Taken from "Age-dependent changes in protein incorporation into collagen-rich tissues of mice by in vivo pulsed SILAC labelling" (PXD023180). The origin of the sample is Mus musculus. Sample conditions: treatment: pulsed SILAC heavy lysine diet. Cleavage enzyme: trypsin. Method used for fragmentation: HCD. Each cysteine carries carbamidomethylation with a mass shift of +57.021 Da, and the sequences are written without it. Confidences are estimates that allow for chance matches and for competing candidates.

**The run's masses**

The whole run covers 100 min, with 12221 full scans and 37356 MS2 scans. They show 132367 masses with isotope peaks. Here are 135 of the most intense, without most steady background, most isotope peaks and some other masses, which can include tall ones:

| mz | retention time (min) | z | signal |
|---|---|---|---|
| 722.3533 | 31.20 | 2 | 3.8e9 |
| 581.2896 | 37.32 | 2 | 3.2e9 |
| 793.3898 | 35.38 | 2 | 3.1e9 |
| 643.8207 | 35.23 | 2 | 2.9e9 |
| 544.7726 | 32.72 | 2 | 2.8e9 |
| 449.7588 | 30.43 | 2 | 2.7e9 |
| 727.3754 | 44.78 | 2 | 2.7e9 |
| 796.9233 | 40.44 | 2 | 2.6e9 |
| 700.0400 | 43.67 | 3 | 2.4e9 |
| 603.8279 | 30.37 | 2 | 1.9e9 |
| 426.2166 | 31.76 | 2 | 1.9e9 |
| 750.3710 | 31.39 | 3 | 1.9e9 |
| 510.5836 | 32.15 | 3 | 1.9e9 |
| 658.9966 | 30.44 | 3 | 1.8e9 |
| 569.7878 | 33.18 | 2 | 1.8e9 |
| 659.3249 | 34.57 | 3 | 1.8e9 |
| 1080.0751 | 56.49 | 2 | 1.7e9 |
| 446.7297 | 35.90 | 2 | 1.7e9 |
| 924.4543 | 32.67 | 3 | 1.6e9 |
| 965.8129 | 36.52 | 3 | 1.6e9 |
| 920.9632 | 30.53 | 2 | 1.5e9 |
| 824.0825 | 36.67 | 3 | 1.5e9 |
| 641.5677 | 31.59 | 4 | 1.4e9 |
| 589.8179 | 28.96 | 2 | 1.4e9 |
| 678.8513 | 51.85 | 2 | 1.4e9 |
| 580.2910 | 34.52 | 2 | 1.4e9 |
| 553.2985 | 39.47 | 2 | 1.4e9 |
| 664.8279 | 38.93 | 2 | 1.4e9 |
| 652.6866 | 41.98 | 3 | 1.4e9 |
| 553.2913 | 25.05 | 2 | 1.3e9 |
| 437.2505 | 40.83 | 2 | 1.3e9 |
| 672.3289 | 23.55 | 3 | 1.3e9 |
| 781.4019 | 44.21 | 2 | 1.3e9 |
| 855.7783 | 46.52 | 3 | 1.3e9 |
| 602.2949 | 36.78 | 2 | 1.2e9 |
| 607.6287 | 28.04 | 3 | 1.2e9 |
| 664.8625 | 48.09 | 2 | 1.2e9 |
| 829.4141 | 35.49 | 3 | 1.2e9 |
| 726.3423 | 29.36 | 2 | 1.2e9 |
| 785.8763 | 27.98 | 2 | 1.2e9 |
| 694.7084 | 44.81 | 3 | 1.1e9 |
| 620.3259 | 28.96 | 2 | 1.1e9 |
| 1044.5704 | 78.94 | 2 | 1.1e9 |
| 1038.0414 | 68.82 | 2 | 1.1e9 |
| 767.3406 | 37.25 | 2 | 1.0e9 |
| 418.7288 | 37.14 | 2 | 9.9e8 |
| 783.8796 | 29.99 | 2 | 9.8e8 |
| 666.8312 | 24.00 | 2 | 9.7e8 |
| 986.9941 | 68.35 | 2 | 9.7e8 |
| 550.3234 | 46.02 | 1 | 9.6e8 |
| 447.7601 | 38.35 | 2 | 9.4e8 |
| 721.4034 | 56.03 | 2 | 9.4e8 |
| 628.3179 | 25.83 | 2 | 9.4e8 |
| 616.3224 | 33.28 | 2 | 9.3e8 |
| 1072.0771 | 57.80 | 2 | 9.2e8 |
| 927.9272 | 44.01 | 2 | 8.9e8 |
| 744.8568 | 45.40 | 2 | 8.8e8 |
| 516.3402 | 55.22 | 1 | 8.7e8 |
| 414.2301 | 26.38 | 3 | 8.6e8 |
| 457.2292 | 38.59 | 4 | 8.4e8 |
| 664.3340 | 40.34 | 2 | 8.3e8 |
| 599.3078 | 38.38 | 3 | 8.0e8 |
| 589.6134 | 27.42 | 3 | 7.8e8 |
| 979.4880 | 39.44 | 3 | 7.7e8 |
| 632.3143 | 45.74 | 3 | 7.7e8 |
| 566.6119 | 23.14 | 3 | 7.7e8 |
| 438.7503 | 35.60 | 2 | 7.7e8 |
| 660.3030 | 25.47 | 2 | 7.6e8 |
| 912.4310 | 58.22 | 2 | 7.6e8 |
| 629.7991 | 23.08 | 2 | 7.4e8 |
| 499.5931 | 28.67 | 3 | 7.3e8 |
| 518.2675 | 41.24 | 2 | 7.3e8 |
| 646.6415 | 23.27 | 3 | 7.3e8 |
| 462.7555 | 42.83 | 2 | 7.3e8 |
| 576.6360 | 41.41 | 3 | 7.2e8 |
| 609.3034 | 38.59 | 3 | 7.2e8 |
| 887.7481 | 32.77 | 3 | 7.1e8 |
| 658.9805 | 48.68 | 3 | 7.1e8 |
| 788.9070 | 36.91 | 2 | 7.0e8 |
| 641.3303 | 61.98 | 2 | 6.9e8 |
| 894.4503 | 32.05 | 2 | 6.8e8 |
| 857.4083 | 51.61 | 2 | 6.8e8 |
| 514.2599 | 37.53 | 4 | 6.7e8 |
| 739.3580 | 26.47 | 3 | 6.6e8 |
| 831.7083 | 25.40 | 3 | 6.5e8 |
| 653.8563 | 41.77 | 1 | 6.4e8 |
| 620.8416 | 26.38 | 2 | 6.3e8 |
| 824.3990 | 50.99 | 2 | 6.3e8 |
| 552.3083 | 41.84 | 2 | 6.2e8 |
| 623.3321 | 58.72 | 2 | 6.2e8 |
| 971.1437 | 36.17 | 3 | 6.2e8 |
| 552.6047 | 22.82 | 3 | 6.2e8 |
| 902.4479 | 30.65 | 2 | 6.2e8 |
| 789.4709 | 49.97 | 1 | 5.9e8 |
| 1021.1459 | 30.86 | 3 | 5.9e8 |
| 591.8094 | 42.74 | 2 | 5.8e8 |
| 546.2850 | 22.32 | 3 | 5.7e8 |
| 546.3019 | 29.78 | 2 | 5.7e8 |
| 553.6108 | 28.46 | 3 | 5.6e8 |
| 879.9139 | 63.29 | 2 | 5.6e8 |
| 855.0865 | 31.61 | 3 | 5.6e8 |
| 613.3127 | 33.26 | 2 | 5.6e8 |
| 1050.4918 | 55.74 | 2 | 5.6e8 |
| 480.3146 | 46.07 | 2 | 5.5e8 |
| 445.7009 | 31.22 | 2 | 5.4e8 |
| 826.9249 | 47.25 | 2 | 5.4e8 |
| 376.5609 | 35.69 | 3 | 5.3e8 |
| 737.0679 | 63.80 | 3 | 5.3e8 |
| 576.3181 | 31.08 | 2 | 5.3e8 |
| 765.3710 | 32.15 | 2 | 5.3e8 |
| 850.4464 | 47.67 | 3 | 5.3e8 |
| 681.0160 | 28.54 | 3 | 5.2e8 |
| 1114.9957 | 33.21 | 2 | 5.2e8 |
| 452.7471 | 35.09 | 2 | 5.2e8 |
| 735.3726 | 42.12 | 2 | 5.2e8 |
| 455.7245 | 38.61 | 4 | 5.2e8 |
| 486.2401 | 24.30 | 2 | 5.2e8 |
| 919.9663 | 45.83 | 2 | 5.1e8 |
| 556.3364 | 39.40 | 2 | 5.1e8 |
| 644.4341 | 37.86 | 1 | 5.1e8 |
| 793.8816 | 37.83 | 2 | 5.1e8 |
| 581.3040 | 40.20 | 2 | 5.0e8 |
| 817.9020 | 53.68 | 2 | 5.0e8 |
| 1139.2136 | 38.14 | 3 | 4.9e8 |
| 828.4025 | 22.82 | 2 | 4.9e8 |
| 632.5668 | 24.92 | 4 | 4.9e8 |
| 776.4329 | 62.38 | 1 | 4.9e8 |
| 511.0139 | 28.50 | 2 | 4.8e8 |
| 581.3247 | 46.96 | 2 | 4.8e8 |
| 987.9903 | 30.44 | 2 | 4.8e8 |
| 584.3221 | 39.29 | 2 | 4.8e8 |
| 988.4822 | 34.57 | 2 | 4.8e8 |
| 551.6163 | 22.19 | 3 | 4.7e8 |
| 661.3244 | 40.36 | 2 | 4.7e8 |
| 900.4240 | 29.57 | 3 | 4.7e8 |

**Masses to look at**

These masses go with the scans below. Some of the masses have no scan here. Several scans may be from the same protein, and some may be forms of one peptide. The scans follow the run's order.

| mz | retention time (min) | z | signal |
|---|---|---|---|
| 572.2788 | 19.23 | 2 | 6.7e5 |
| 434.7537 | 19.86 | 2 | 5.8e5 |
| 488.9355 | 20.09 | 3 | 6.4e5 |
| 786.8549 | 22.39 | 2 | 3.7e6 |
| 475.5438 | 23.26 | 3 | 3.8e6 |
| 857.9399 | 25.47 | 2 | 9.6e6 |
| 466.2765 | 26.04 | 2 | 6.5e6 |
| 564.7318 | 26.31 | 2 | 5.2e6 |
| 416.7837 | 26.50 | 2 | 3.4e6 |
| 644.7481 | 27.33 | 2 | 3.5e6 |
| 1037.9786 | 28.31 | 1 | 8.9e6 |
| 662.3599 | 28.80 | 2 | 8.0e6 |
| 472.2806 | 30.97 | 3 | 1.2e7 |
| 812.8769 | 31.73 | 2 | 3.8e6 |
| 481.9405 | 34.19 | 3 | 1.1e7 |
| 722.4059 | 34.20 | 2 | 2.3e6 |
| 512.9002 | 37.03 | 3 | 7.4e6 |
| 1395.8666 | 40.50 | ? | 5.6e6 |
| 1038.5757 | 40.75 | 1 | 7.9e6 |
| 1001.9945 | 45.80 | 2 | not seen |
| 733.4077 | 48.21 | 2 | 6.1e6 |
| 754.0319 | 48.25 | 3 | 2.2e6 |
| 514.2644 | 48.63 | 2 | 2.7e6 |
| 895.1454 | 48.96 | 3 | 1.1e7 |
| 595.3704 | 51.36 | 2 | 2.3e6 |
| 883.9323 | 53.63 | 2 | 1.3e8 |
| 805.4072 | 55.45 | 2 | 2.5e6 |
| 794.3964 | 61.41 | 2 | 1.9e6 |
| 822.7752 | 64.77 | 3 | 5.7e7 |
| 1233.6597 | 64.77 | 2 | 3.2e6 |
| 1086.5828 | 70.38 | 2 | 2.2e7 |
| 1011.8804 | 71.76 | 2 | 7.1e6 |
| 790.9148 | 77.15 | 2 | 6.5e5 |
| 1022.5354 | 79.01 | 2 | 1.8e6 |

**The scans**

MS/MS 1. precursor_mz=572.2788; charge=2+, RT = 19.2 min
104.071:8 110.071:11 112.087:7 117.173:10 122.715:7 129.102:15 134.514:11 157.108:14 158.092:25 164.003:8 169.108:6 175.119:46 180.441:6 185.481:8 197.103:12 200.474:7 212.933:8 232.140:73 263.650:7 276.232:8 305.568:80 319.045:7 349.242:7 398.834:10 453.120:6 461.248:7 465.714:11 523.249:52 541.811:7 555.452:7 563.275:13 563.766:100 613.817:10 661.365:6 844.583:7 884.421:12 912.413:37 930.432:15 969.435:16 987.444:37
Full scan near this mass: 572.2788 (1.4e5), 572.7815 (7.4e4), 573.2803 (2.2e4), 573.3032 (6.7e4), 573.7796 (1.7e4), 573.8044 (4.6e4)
Best hit: RGPP[+15.9949]GASGSEGR - 0.35
Source protein: Collagen alpha-1(XI) chain (Col11a1, Q61245), if the peptide is right
Peak identities:
175.119  y(1)
232.140  y(2)
930.432  y(10)
465.714  y(10) 2+
987.444  y(11)
912.413  b(10)
969.435  b(11)
157.108  y(1)-H2O
158.092  y(1)-NH3
197.103  b(2)-NH3
884.421  a(10)
563.275  p-H2O 2+
563.766  p-NH3 2+
112.087  Imm-R-NH3

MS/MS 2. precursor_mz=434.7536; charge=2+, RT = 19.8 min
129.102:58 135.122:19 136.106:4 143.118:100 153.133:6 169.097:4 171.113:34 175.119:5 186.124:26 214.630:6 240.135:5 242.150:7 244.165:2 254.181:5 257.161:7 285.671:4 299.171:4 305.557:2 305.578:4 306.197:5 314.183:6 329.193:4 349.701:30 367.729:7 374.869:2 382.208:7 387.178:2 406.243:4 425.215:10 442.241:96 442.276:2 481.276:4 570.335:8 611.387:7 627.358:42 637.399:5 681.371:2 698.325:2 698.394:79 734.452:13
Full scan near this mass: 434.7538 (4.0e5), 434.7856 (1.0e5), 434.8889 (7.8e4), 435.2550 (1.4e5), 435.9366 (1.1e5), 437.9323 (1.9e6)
Best hit: GIAGKP[+15.9949]GPR - 0.75
Source protein: Collagen alpha-1(XI) chain (Col11a1, Q61245), if the peptide is right
Peak identities:
175.119  y(1)
329.193  y(3)
442.241  y(4)
570.335  y(5)
285.671  y(5) 2+
627.358  y(6)
314.183  y(6) 2+
698.394  y(7)
349.701  y(7) 2+
406.243  y(8) 2+
171.113  b(2)
242.150  b(3)
299.171  b(4)
425.215  y(4)-NH3
681.371  y(7)-NH3
143.118  a(2)
186.124  internal GK
257.161  internal AGK

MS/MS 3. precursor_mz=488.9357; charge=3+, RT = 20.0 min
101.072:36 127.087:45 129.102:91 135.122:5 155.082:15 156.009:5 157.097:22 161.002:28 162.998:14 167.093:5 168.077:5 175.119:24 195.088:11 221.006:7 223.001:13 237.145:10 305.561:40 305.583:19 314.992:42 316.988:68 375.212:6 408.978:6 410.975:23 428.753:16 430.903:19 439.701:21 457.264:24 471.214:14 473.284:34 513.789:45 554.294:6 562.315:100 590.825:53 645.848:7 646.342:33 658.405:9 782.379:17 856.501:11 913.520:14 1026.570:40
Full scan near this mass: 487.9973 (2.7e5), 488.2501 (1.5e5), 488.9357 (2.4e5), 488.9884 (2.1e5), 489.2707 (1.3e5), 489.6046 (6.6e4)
Best hit: GVQGPP[+15.9949]GPTGKP[+15.9949]GKR - 0.75
Source protein: Collagen alpha-1(XI) chain (Col11a1, Q61245), if the peptide is right
Peak identities:
175.119  y(1)
473.284  y(4)
237.145  y(4) 2+
658.405  y(6)
856.501  y(8)
428.753  y(8) 2+
913.520  y(9)
457.264  y(9) 2+
1026.570  y(10)
513.789  y(10) 2+
562.315  y(11) 2+
590.825  y(12) 2+
157.097  b(2)
645.848  b(14) 2+
646.342  y(13)-NH3 2+
129.102  a(2)
127.087  internal GP-CO
155.082  internal GP
554.294  internal P[+15.9949]GPTGK
101.072  Imm-Q

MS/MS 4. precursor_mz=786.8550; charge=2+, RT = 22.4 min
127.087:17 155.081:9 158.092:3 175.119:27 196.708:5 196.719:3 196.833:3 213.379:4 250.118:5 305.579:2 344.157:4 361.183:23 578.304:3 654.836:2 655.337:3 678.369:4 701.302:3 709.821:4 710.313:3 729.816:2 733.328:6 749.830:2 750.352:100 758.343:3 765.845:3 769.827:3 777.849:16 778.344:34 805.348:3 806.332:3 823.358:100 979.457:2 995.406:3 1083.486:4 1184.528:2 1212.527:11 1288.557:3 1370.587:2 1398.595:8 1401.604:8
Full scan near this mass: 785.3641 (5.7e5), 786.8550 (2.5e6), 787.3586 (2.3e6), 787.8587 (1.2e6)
Best hit: GPP[+15.9949]GPRGDP[+15.9949]GYEGER - 0.75
Source protein: Collagen alpha-1(VI) chain (Col6a1, Q04857), if the peptide is right
Peak identities:
175.119  y(1)
361.183  y(3)
710.313  y(6)
823.358  y(7)
995.406  y(9)
709.821  y(13) 2+
758.343  y(14) 2+
155.081  b(2)
578.304  b(6)
750.352  b(8)
1083.486  b(11)
1212.527  b(12)
1398.595  b(14)
158.092  y(1)-NH3
344.157  y(3)-NH3
805.348  y(7)-H2O
806.332  y(7)-NH3
1288.557  y(12)-NH3
1401.604  y(13)-NH3
701.302  y(13)-NH3 2+
749.830  y(14)-NH3 2+
250.118  b(3)-H2O
733.328  b(8)-NH3
127.087  a(2)
1184.528  a(12)
1370.587  a(14)
777.849  p-H2O 2+
778.344  p-NH3 2+

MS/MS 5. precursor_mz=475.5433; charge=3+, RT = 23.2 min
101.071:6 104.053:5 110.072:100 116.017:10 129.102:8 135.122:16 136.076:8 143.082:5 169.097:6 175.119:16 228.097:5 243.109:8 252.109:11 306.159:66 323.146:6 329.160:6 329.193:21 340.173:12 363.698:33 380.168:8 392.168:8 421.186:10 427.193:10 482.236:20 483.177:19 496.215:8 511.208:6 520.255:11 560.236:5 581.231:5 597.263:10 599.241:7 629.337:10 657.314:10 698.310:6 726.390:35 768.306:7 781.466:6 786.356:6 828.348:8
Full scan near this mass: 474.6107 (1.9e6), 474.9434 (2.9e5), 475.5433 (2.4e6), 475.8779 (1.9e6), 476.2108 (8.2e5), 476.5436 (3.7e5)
Best hit: HNQMQEHVDMR - 0.99
Source protein: Collagen alpha-1(VI) chain (Col6a1, Q04857)
Peak identities:
175.119  y(1)
306.159  y(2)
421.186  y(3)
520.255  y(4)
657.314  y(5)
329.160  y(5) 2+
786.356  y(6)
252.109  b(2)
380.168  b(3)
511.208  b(4)
768.306  b(6)
560.236  b(9) 2+
243.109  internal NQ
101.071  Imm-Q
104.053  Imm-M
110.072  Imm-H

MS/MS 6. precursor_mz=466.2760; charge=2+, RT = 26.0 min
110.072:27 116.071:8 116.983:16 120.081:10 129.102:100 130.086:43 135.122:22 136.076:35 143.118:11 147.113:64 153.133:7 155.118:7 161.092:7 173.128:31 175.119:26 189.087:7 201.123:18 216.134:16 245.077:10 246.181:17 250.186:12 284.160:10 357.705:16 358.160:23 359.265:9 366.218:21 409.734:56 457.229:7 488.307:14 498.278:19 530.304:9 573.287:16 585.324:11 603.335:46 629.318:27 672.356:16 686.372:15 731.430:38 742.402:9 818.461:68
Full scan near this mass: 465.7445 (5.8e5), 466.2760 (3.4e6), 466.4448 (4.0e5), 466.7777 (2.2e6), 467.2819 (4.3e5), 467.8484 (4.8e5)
Best hit: LSKDELVK - 0.99
Source protein: Collagen alpha-1(VI) chain (Col6a1, Q04857)
Peak identities:
147.113  y(1)
246.181  y(2)
359.265  y(3)
488.307  y(4)
603.335  y(5)
731.430  y(6)
366.218  y(6) 2+
818.461  y(7)
409.734  y(7) 2+
201.123  b(2)
573.287  b(5)
686.372  b(6)
129.102  y(1)-H2O
130.086  y(1)-NH3
585.324  y(5)-H2O
357.705  y(6)-NH3 2+
173.128  a(2)
216.134  internal SK
245.077  internal DE
358.160  internal DEL
457.229  internal DELV

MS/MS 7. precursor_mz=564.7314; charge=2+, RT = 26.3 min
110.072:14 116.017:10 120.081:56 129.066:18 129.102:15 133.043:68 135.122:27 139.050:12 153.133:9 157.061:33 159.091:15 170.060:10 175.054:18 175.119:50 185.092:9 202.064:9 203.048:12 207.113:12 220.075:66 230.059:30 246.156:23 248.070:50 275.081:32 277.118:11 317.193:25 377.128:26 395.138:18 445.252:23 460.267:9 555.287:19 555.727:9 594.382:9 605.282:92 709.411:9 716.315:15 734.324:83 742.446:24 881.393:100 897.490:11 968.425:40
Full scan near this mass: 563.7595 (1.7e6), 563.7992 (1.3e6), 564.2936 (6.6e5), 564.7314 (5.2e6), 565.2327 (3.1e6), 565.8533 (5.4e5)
Best hit: CSFECQAAR - 0.99
Source protein: Collagen alpha-1(VI) chain (Col6a1, Q04857)
Peak identities:
175.119  y(1)
246.156  y(2)
317.193  y(3)
445.252  y(4)
605.282  y(5)
734.324  y(6)
881.393  y(7)
968.425  y(8)
248.070  b(2)
395.138  b(3)
716.315  y(6)-H2O
230.059  b(2)-H2O
377.128  b(3)-H2O
133.043  a(1)
220.075  a(2)
555.727  p-H2O 2+
277.118  internal FE
120.081  Imm-F

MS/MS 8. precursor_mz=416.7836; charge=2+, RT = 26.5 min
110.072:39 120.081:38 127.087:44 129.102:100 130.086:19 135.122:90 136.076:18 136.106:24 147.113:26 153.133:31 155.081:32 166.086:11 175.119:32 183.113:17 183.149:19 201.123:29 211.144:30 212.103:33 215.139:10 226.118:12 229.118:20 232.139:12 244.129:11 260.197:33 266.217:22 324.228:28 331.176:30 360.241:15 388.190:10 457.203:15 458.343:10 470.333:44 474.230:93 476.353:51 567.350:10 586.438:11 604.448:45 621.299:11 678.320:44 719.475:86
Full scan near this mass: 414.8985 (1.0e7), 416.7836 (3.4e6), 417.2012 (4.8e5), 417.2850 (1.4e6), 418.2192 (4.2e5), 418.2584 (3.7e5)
Best hit: ATALPLLK[+6.0201] - 0.99
Source protein: RNA 3'-terminal phosphate cyclase-like protein (Rcl1, Q9JJT0)
Peak identities:
153.133  y(1)
266.217  y(2)
476.353  y(4)
244.129  b(3)
567.350  b(6)
135.122  y(1)-H2O
136.106  y(1)-NH3
458.343  y(4)-H2O
155.081  b(2)-H2O
226.118  b(3)-H2O

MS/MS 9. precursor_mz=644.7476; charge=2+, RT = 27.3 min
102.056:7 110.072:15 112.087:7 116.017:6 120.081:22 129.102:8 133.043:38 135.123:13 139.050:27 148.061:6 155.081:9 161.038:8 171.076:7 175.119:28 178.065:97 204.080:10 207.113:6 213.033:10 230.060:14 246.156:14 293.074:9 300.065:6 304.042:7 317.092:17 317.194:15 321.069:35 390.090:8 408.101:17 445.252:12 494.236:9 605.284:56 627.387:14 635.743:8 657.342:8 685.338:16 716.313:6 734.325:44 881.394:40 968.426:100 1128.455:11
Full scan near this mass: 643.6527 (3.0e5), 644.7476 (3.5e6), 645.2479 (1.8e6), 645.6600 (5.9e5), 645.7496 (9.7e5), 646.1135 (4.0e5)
Against scan 7, this peptide measures about 160.03 Da heavier. Recurring here: scan 7's y(1), y(2), y(3), y(4), y(5), y(6), y(7) and y(8). Shifted by that mass: scan 7's b(2) to 408.101 (b(3) here).
Best hit: CCSFECQAAR - 0.99
Source protein: Collagen alpha-1(VI) chain (Col6a1, Q04857)
Peak identities:
175.119  y(1)
246.156  y(2)
317.194  y(3)
445.252  y(4)
605.284  y(5)
734.325  y(6)
881.394  y(7)
968.426  y(8)
1128.455  y(9)
321.069  b(2)
408.101  b(3)
716.313  y(6)-H2O
390.090  b(3)-H2O
133.043  a(1)
293.074  a(2)
635.743  p-H2O 2+
102.056  Imm-E
112.087  Imm-R-NH3
120.081  Imm-F

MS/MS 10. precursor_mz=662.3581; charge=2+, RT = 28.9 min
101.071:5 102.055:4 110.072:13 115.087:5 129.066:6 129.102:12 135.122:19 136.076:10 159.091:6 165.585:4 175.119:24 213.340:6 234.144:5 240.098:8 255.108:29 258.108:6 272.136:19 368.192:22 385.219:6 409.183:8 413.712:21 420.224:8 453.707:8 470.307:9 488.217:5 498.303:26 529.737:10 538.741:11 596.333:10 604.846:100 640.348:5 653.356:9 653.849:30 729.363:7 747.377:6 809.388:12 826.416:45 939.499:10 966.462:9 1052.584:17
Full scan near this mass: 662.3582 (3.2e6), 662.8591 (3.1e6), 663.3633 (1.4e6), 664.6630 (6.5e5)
Best hit: DRLLPPTQNNR - 0.99
Source protein: Collagen alpha-1(VI) chain (Col6a1, Q04857)
Peak identities:
175.119  y(1)
729.363  y(6)
826.416  y(7)
413.712  y(7) 2+
939.499  y(8)
1052.584  y(9)
604.846  y(10) 2+
272.136  b(2)
385.219  b(3)
498.303  b(4)
809.388  y(7)-NH3
596.333  y(10)-NH3 2+
255.108  b(2)-NH3
368.192  b(3)-NH3
470.307  a(4)
653.356  p-H2O 2+
653.849  p-NH3 2+
101.071  Imm-Q

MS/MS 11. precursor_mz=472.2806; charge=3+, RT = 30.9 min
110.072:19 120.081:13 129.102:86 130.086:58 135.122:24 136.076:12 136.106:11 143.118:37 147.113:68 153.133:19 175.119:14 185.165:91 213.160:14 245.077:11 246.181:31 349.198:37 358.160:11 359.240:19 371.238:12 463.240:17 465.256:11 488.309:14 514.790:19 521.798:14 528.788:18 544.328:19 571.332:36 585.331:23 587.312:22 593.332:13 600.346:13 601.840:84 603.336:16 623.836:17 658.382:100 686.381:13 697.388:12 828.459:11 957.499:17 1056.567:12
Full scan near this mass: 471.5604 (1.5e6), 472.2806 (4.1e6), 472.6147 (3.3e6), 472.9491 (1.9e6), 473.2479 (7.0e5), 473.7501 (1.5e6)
Compared with scan 6, the neutral mass is about 483.28 Da heavier. Shared peaks include that scan's y(1), y(2), y(4) and y(5). Moved by the same mass: that scan's b(5) to 1056.567 (b(9) here).
Best hit: VIDRLSKDELVK - 0.99
Source protein: Collagen alpha-1(VI) chain (Col6a1, Q04857)
Peak identities:
147.113  y(1)
246.181  y(2)
488.309  y(4)
603.336  y(5)
544.328  y(9) 2+
601.840  y(10) 2+
658.382  y(11) 2+
213.160  b(2)
1056.567  b(9)
528.788  b(9) 2+
585.331  b(10) 2+
129.102  y(1)-H2O
130.086  y(1)-NH3
593.332  y(10)-NH3 2+
185.165  a(2)
245.077  internal DE
358.160  internal DEL

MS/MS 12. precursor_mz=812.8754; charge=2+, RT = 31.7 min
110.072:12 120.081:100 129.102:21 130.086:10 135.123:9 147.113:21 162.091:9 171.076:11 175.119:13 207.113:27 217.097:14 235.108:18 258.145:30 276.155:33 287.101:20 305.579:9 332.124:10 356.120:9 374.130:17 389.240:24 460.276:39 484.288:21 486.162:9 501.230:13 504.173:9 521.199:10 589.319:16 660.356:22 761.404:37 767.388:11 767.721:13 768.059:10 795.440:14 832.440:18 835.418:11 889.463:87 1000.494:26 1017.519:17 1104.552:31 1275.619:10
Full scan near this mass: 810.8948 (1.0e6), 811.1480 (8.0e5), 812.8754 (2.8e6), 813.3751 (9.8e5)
Best hit: FSDGNSQGATAEAIEK - 0.99
Source protein: Collagen alpha-1(VI) chain (Col6a1, Q04857)
Peak identities:
147.113  y(1)
276.155  y(2)
389.240  y(3)
460.276  y(4)
589.319  y(5)
660.356  y(6)
761.404  y(7)
832.440  y(8)
889.463  y(9)
1017.519  y(10)
1104.552  y(11)
1275.619  y(13)
235.108  b(2)
521.199  b(5)
129.102  y(1)-H2O
130.086  y(1)-NH3
258.145  y(2)-H2O
1000.494  y(10)-NH3
217.097  b(2)-H2O
332.124  b(3)-H2O
504.173  b(5)-NH3
207.113  a(2)
287.101  internal DGN
374.130  internal SDGN
120.081  Imm-F

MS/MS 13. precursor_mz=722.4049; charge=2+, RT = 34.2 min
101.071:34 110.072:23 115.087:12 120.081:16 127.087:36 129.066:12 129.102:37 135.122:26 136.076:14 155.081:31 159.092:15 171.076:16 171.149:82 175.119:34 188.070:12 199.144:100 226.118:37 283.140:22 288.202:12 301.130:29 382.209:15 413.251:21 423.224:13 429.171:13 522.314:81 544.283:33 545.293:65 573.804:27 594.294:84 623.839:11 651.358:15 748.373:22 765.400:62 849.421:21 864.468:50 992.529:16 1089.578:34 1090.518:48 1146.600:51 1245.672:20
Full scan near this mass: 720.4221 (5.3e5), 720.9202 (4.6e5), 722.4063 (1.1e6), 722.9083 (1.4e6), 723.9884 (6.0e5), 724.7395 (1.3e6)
Best hit: VVVGPQVNEPHIR - 0.99
Source protein: Collagen alpha-1(VI) chain (Col6a1, Q04857)
Peak identities:
175.119  y(1)
288.202  y(2)
522.314  y(4)
651.358  y(5)
765.400  y(6)
864.468  y(7)
992.529  y(8)
1089.578  y(9)
545.293  y(9) 2+
1146.600  y(10)
573.804  y(10) 2+
1245.672  y(11)
199.144  b(2)
748.373  y(6)-NH3
171.149  a(2)
127.087  internal GP-CO
155.081  internal GP
226.118  internal PQ
283.140  internal GPQ
382.209  internal VGPQ
101.071  Imm-Q
110.072  Imm-H

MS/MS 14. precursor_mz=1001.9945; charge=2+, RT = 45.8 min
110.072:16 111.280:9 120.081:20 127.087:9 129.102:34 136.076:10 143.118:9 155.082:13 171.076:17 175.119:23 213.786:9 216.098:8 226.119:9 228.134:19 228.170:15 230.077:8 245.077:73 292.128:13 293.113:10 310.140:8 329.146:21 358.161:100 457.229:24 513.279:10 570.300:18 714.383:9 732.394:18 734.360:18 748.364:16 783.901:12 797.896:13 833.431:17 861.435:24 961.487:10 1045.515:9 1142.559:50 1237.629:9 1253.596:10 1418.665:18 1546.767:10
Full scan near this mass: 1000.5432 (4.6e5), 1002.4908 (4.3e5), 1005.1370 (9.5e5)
Best hit: DELVKFEPGQSHAGVVQY - 0.99
Source protein: Collagen alpha-1(VI) chain (Col6a1, Q04857)
Peak identities:
310.140  y(2)
1045.515  y(10)
1142.559  y(11)
1418.665  y(13)
1546.767  y(14)
245.077  b(2)
358.161  b(3)
457.229  b(4)
732.394  b(6)
861.435  b(7)
748.364  b(14) 2+
797.896  b(15) 2+
292.128  y(2)-H2O
293.113  y(2)-NH3
1253.596  y(12)-H2O
714.383  b(6)-H2O
127.087  internal PG-CO
155.082  internal PG
216.098  internal QS
228.134  internal VQ
228.170  internal VK
110.072  Imm-H
120.081  Imm-F
136.076  Imm-Y

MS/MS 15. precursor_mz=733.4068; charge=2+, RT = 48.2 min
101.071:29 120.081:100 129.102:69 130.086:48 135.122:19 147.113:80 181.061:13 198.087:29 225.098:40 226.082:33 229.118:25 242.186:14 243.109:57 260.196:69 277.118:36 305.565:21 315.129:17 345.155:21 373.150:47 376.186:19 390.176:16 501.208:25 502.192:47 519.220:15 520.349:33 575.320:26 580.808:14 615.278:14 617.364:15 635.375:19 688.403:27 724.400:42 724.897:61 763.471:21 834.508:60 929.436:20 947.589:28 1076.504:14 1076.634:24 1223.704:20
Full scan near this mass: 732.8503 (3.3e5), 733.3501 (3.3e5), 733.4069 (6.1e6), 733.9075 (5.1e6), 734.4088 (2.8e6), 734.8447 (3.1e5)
Best hit: QNFEIAKDFIIK - 0.99
Source protein: Collagen alpha-1(VI) chain (Col6a1, Q04857)
Peak identities:
147.113  y(1)
260.196  y(2)
520.349  y(4)
635.375  y(5)
763.471  y(6)
834.508  y(7)
947.589  y(8)
1076.634  y(9)
1223.704  y(10)
243.109  b(2)
390.176  b(3)
519.220  b(4)
129.102  y(1)-H2O
130.086  y(1)-NH3
242.186  y(2)-H2O
617.364  y(5)-H2O
225.098  b(2)-H2O
226.082  b(2)-NH3
373.150  b(3)-NH3
501.208  b(4)-H2O
502.192  b(4)-NH3
615.278  b(5)-NH3
929.436  b(8)-NH3
1076.504  b(9)-NH3
101.071  a(1)
724.400  p-H2O 2+
724.897  p-NH3 2+
277.118  internal FE
376.186  internal DFI
120.081  Imm-F

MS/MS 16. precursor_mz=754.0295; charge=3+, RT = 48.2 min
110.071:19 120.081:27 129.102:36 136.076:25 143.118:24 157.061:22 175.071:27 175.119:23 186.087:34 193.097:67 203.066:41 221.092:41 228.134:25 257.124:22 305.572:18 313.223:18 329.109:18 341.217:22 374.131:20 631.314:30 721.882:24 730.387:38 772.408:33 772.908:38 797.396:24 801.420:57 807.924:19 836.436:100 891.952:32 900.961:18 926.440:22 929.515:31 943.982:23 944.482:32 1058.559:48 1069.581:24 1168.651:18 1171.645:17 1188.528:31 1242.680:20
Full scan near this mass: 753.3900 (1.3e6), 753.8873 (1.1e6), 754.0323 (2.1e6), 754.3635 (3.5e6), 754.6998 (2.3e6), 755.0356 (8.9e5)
Best hit: SDGNSQGATAEAIEKAVQEAQR - 0.99
Source protein: Collagen alpha-1(VI) chain (Col6a1, Q04857)
Peak identities:
175.119  y(1)
631.314  y(5)
730.387  y(6)
801.420  y(7)
929.515  y(8)
1058.559  y(9)
1171.645  y(10)
1242.680  y(11)
721.882  y(13) 2+
772.408  y(14) 2+
807.924  y(15) 2+
836.436  y(16) 2+
943.982  y(18) 2+
203.066  b(2)
374.131  b(4)
891.952  y(17)-NH3 2+
175.071  a(2)
186.087  internal QG
228.134  internal VQ
257.124  internal QGA
772.908  y(14) 2+ isotope
944.482  y(18) 2+ isotope

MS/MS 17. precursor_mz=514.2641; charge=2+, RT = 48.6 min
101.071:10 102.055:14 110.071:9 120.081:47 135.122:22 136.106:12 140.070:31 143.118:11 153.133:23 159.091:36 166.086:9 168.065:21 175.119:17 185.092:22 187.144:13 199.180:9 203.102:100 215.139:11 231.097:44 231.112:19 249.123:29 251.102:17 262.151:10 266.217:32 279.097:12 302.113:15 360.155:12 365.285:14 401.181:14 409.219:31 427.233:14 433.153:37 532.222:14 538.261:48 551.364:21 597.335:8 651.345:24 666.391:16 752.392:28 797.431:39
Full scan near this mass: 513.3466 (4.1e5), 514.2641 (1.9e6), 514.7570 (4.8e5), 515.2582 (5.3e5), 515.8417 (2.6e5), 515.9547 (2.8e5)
Best hit: TEMDWVLK[+6.0201] - 0.99
Source protein: Heterogeneous nuclear ribonucleoprotein F (Hnrnpf, Q9Z2X1)
Peak identities:
153.133  y(1)
266.217  y(2)
365.285  y(3)
551.364  y(4)
666.391  y(5)
797.431  y(6)
231.097  b(2)
135.122  y(1)-H2O
136.106  y(1)-NH3
203.102  a(2)
401.181  internal DWV
433.153  internal MDW
532.222  internal MDWV
102.055  Imm-E
159.091  Imm-W

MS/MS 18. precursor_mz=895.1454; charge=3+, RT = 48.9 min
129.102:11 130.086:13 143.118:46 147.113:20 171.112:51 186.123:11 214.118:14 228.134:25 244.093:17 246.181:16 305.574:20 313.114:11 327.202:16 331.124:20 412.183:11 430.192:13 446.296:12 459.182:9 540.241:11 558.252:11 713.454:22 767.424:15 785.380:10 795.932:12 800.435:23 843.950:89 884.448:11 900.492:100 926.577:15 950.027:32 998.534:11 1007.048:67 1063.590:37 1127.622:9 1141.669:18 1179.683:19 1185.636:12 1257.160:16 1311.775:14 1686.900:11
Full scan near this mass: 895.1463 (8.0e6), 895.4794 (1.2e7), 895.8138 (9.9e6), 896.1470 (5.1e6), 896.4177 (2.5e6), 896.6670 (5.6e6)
Best hit: VAGSDQLNVISCQGLSQGRPGISLVK - 0.99
Source protein: Collagen alpha-1(VI) chain (Col6a1, Q04857)
Peak identities:
147.113  y(1)
246.181  y(2)
446.296  y(4)
713.454  y(7)
926.577  y(9)
1141.669  y(11)
1311.775  y(13)
800.435  y(15) 2+
1686.900  y(16)
843.950  y(16) 2+
900.492  y(17) 2+
950.027  y(18) 2+
1007.048  y(19) 2+
1063.590  y(20) 2+
1127.622  y(21) 2+
1257.160  y(24) 2+
171.112  b(2)
228.134  b(3)
430.192  b(5)
558.252  b(6)
785.380  b(8)
884.448  b(9)
129.102  y(1)-H2O
130.086  y(1)-NH3
998.534  y(19)-NH3 2+
412.183  b(5)-H2O
540.241  b(6)-H2O
143.118  a(2)
186.123  internal NV-CO
214.118  internal NV
244.093  internal DQ
313.114  internal SDQ-H2O
327.202  internal LNV
331.124  internal SDQ

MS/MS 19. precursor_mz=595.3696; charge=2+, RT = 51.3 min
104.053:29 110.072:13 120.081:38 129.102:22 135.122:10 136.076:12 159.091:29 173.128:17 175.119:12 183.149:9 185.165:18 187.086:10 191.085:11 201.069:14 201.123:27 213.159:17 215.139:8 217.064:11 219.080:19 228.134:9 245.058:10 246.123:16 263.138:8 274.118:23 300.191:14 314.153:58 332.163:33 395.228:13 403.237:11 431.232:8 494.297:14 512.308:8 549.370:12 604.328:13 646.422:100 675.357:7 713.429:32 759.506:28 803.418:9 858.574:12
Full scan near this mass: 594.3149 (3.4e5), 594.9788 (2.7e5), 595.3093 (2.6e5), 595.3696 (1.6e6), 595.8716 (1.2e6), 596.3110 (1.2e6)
Best hit: MSLVLPPTVVK[+6.0201] - 0.99
Source protein: Murinoglobulin-1 (Mug1, P28665) (or a close relative)
Peak identities:
549.370  y(5)
646.422  y(6)
759.506  y(7)
858.574  y(8)
219.080  b(2)
332.163  b(3)
431.232  b(4)
135.122  y(1)-H2O
201.069  b(2)-H2O
314.153  b(3)-H2O
191.085  a(2)
403.237  a(4)
173.128  internal SL-CO
185.165  internal LV-CO
201.123  internal SL
213.159  internal LV
300.191  internal SLV
395.228  internal PPTV
494.297  internal PPTVV
104.053  Imm-M

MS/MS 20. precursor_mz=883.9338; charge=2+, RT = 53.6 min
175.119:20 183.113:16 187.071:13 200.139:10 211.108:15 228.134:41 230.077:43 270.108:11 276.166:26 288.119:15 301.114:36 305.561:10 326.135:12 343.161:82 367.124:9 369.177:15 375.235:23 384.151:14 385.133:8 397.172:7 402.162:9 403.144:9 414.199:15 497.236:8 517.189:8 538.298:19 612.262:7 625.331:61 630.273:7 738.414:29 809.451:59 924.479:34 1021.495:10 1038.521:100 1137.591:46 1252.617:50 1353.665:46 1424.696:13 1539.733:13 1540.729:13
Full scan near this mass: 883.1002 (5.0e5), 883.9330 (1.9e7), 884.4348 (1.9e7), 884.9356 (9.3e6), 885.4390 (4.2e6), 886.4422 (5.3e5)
Best hit: INDATDVNDALSYVTR - 0.99
Source protein: Collagen alpha-1(VI) chain (Col6a1, Q04857)
Peak identities:
175.119  y(1)
276.166  y(2)
375.235  y(3)
538.298  y(4)
625.331  y(5)
738.414  y(6)
809.451  y(7)
924.479  y(8)
1038.521  y(9)
1137.591  y(10)
1252.617  y(11)
1353.665  y(12)
1424.696  y(13)
1539.733  y(14)
228.134  b(2)
343.161  b(3)
414.199  b(4)
630.273  b(6)
1021.495  y(9)-NH3
211.108  b(2)-NH3
326.135  b(3)-NH3
397.172  b(4)-NH3
497.236  b(5)-H2O
612.262  b(6)-H2O
200.139  a(2)
187.071  internal DA
230.077  internal ND
270.108  internal DAT-H2O
288.119  internal DAT
301.114  internal NDA
402.162  internal NDAT
403.144  internal DATD
1540.729  y(14) isotope

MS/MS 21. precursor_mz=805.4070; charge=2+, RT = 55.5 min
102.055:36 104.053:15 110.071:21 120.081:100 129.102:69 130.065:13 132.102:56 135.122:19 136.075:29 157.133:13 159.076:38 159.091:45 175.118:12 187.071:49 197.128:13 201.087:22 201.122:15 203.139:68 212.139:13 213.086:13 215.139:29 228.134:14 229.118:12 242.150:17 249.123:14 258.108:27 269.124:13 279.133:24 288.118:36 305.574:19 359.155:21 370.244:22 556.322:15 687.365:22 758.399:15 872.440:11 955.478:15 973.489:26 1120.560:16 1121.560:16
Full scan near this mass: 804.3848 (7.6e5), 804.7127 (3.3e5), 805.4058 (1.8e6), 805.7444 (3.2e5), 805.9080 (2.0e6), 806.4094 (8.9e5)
Best hit: KLQWMAGGTFTGEAL - 0.99
Source protein: Collagen alpha-1(VI) chain (Col6a1, Q04857)
Peak identities:
132.102  y(1)
203.139  y(2)
370.244  b(3)
556.322  b(4)
687.365  b(5)
758.399  b(6)
872.440  b(8)
973.489  b(9)
1120.560  b(10)
955.478  b(9)-H2O
159.076  internal GT
187.071  internal GE
201.087  internal EA
242.150  internal LQ
249.123  internal TF
258.108  internal GEA
288.118  internal TGE
359.155  internal TGEA
102.055  Imm-E
104.053  Imm-M
120.081  Imm-F
159.091  Imm-W
1121.560  b(10) isotope

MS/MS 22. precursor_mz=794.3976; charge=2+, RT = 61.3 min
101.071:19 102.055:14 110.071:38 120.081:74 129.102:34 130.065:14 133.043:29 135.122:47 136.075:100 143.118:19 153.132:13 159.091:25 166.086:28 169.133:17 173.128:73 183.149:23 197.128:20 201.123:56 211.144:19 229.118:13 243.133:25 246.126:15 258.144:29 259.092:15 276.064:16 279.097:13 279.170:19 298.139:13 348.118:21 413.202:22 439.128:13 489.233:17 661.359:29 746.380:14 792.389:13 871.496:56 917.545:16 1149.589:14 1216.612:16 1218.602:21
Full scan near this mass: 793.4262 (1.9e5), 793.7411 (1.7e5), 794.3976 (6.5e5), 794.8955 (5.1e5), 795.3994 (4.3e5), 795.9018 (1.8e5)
Best hit: unassigned

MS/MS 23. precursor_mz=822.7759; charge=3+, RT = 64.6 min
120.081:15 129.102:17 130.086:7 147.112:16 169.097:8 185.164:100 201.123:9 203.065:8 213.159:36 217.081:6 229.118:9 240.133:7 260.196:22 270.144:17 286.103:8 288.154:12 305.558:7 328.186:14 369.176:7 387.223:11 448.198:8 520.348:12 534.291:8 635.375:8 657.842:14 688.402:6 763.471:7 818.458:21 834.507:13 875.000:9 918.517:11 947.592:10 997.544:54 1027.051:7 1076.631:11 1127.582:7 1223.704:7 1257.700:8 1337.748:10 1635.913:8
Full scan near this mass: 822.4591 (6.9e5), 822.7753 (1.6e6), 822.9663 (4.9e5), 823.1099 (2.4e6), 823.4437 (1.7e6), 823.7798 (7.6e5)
Against scan 15, the neutral mass is about 1000.51 Da heavier. Recurring here: scan 15's y(2), y(4), y(5), y(6), y(7), y(8), y(9) and y(10).
Best hit: VLDSSESIGLQNFEIAKDFIIK - 0.99
Source protein: Collagen alpha-1(VI) chain (Col6a1, Q04857)
Peak identities:
147.112  y(1)
260.196  y(2)
520.348  y(4)
635.375  y(5)
763.471  y(6)
834.507  y(7)
947.592  y(8)
1076.631  y(9)
1223.704  y(10)
1337.748  y(11)
1635.913  y(14)
818.458  y(14) 2+
875.000  y(15) 2+
918.517  y(16) 2+
1127.582  y(20) 2+
213.159  b(2)
328.186  b(3)
129.102  y(1)-H2O
130.086  y(1)-NH3
185.164  a(2)
201.123  internal SI
203.065  internal DS
217.081  internal SE
229.118  internal LD
120.081  Imm-F

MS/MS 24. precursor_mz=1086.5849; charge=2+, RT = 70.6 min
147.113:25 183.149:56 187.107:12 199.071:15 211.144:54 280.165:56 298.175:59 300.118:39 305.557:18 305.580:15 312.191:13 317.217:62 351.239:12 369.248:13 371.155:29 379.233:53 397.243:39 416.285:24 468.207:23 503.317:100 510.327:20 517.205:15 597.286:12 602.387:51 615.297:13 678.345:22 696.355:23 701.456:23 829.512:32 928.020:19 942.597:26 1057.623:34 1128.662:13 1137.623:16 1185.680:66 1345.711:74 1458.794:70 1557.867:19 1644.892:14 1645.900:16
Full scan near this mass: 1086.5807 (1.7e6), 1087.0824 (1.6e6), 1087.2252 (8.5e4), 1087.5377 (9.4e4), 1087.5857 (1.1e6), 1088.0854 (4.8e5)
Best hit: DTTPLSVLCGADIQVVSVGIK - 0.99
Source protein: Collagen alpha-1(VI) chain (Col6a1, Q04857)
Peak identities:
147.113  y(1)
317.217  y(3)
416.285  y(4)
503.317  y(5)
602.387  y(6)
701.456  y(7)
829.512  y(8)
942.597  y(9)
1057.623  y(10)
1128.662  y(11)
1185.680  y(12)
1345.711  y(13)
1458.794  y(14)
1557.867  y(15)
1644.892  y(16)
928.020  y(18) 2+
615.297  b(6)
199.071  b(2)-H2O
300.118  b(3)-H2O
597.286  b(6)-H2O
696.355  b(7)-H2O
183.149  internal PL-CO
187.107  internal SV
211.144  internal PL
280.165  internal PLS-H2O
298.175  internal PLS
312.191  internal TPL
397.243  internal PLSV
510.327  internal PLSVL
1645.900  y(16) isotope

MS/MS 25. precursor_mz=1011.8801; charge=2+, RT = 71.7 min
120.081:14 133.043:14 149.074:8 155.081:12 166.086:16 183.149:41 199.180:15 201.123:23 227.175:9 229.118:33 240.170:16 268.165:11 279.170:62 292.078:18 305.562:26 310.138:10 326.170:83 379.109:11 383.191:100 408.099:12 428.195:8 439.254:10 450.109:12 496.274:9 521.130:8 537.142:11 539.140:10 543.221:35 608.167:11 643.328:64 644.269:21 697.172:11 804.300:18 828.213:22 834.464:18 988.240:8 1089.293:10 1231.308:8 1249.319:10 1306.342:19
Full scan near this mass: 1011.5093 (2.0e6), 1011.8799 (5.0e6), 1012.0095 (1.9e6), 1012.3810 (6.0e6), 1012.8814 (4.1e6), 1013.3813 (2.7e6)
Best hit: MCSCCECTCGPIDILF - 0.99
Source protein: Collagen alpha-1(VI) chain (Col6a1, Q04857)
Peak identities:
166.086  y(1)
279.170  y(2)
292.078  b(2)
379.109  b(3)
539.140  b(4)
828.213  b(6)
988.240  b(7)
1089.293  b(8)
1249.319  b(9)
1306.342  b(10)
521.130  b(4)-H2O
1231.308  b(9)-H2O
268.165  internal GPI
326.170  internal PID
383.191  internal GPID
408.099  internal CSC
428.195  internal CGPI
439.254  internal PIDI
450.109  internal CCE
537.142  internal SCCE
120.081  Imm-F
133.043  Imm-C(cam)

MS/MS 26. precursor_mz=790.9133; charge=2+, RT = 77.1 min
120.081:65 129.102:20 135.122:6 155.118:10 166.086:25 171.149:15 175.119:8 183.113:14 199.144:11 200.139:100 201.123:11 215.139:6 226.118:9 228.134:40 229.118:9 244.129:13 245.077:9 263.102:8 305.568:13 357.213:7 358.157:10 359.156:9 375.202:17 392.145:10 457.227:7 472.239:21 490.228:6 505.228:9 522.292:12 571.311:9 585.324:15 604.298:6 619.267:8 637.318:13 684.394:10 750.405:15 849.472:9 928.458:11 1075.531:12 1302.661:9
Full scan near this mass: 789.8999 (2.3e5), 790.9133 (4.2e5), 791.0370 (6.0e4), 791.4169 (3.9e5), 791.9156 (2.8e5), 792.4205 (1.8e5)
Best hit: NLFDELVLDKDLF - 0.99
Source protein: Murinoglobulin-1 (Mug1, P28665)
Peak identities:
166.086  y(1)
522.292  y(4)
637.318  y(5)
750.405  y(6)
849.472  y(7)
228.134  b(2)
375.202  b(3)
490.228  b(4)
619.267  b(5)
1302.661  b(11)
200.139  a(2)
201.123  internal LD-CO
229.118  internal LD
244.129  internal DK
245.077  internal DE
263.102  internal FD
357.213  internal LDK
359.156  internal DKD
392.145  internal FDE
457.227  internal DELV
472.239  internal LDKD
505.228  internal LFDE
120.081  Imm-F

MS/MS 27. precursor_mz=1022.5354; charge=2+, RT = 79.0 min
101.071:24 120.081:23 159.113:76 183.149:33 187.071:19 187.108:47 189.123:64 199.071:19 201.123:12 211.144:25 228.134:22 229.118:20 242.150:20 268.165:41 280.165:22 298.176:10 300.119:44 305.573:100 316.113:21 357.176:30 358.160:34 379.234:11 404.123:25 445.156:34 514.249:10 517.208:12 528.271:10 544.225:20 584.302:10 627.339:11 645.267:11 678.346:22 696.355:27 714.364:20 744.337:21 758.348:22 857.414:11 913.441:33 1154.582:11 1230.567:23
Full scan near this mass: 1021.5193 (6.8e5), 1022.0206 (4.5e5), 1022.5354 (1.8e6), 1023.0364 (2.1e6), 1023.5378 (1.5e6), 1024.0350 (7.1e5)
Best hit: DTTPLSVLCGADIQVVSVGI - 0.60
Source protein: Collagen alpha-1(VI) chain (Col6a1, Q04857), if the peptide is right
Peak identities:
189.123  y(2)
528.271  b(5)
714.364  b(7)
1230.567  b(12)
199.071  b(2)-H2O
300.119  b(3)-H2O
696.355  b(7)-H2O
101.071  Imm-Q

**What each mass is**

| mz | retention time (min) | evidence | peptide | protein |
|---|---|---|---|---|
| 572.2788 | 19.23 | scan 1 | RGPP[+15.9949]GASGSEGR (only a guess) | Col11a1, if the peptide is right |
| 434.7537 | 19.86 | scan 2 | GIAGKP[+15.9949]GPR (uncertain) | Col11a1, if the peptide is right |
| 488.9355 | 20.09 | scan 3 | GVQGPP[+15.9949]GPTGKP[+15.9949]GKR (uncertain) | Col11a1, if the peptide is right |
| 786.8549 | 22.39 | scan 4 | GPP[+15.9949]GPRGDP[+15.9949]GYEGER (uncertain) | Col6a1, if the peptide is right |
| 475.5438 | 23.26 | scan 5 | HNQMQEHVDMR | Col6a1 |
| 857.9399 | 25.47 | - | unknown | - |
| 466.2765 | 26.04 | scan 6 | LSKDELVK | Col6a1 |
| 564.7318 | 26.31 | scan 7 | CSFECQAAR | Col6a1 |
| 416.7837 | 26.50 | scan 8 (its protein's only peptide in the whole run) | ATALPLLK[+6.0201] | Rcl1 (rests on one peptide) |
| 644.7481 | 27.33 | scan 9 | CCSFECQAAR | Col6a1 |
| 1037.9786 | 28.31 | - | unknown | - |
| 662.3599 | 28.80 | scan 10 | DRLLPPTQNNR | Col6a1 |
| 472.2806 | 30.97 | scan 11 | VIDRLSKDELVK | Col6a1 |
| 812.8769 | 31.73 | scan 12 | FSDGNSQGATAEAIEK | Col6a1 |
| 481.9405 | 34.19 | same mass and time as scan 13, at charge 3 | VVVGPQVNEPHIR | Col6a1 |
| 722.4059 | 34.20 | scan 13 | VVVGPQVNEPHIR | Col6a1 |
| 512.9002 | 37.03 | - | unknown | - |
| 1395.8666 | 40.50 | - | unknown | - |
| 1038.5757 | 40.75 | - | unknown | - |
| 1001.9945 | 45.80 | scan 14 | DELVKFEPGQSHAGVVQY | Col6a1 |
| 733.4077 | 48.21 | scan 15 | QNFEIAKDFIIK | Col6a1 |
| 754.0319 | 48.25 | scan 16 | SDGNSQGATAEAIEKAVQEAQR | Col6a1 |
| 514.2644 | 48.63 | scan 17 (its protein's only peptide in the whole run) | TEMDWVLK[+6.0201] | Hnrnpf (rests on one peptide) |
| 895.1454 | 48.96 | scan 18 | VAGSDQLNVISCQGLSQGRPGISLVK | Col6a1 |
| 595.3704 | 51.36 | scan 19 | MSLVLPPTVVK[+6.0201] | Mug1 (or a close relative) |
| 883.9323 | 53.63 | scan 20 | INDATDVNDALSYVTR | Col6a1 |
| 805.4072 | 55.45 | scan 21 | KLQWMAGGTFTGEAL | Col6a1 |
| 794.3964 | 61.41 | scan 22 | unknown | - |
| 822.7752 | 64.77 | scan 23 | VLDSSESIGLQNFEIAKDFIIK | Col6a1 |
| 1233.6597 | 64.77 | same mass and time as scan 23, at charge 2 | VLDSSESIGLQNFEIAKDFIIK | Col6a1 |
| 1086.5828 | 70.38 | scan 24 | DTTPLSVLCGADIQVVSVGIK | Col6a1 |
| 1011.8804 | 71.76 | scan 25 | MCSCCECTCGPIDILF | Col6a1 |
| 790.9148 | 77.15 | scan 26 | NLFDELVLDKDLF | Mug1 |
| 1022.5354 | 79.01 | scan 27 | DTTPLSVLCGADIQVVSVGI (uncertain) | Col6a1, if the peptide is right |

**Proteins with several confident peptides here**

- Scans 5, 6, 7, 9, 10, 11, 12, 13, 14, 15, 16, 18, 20, 21, 23, 24 and 25: 17 peptides of Collagen alpha-1(VI) chain (Col6a1, Q04857). These scans cover residues 246-255, 602-664, 666-676, 692-706, 711-721, 736-756, 762-787, 907-922, 939-961 and 969-981 of its 1025 residues. Scans 4 and 27 may belong here too.
- Scans 19 and 26: 2 peptides of Murinoglobulin-1 (Mug1, P28665). These scans cover residues 72-84 and 933-943 of its 1476 residues. 1 of the peptides could also come from a close relative.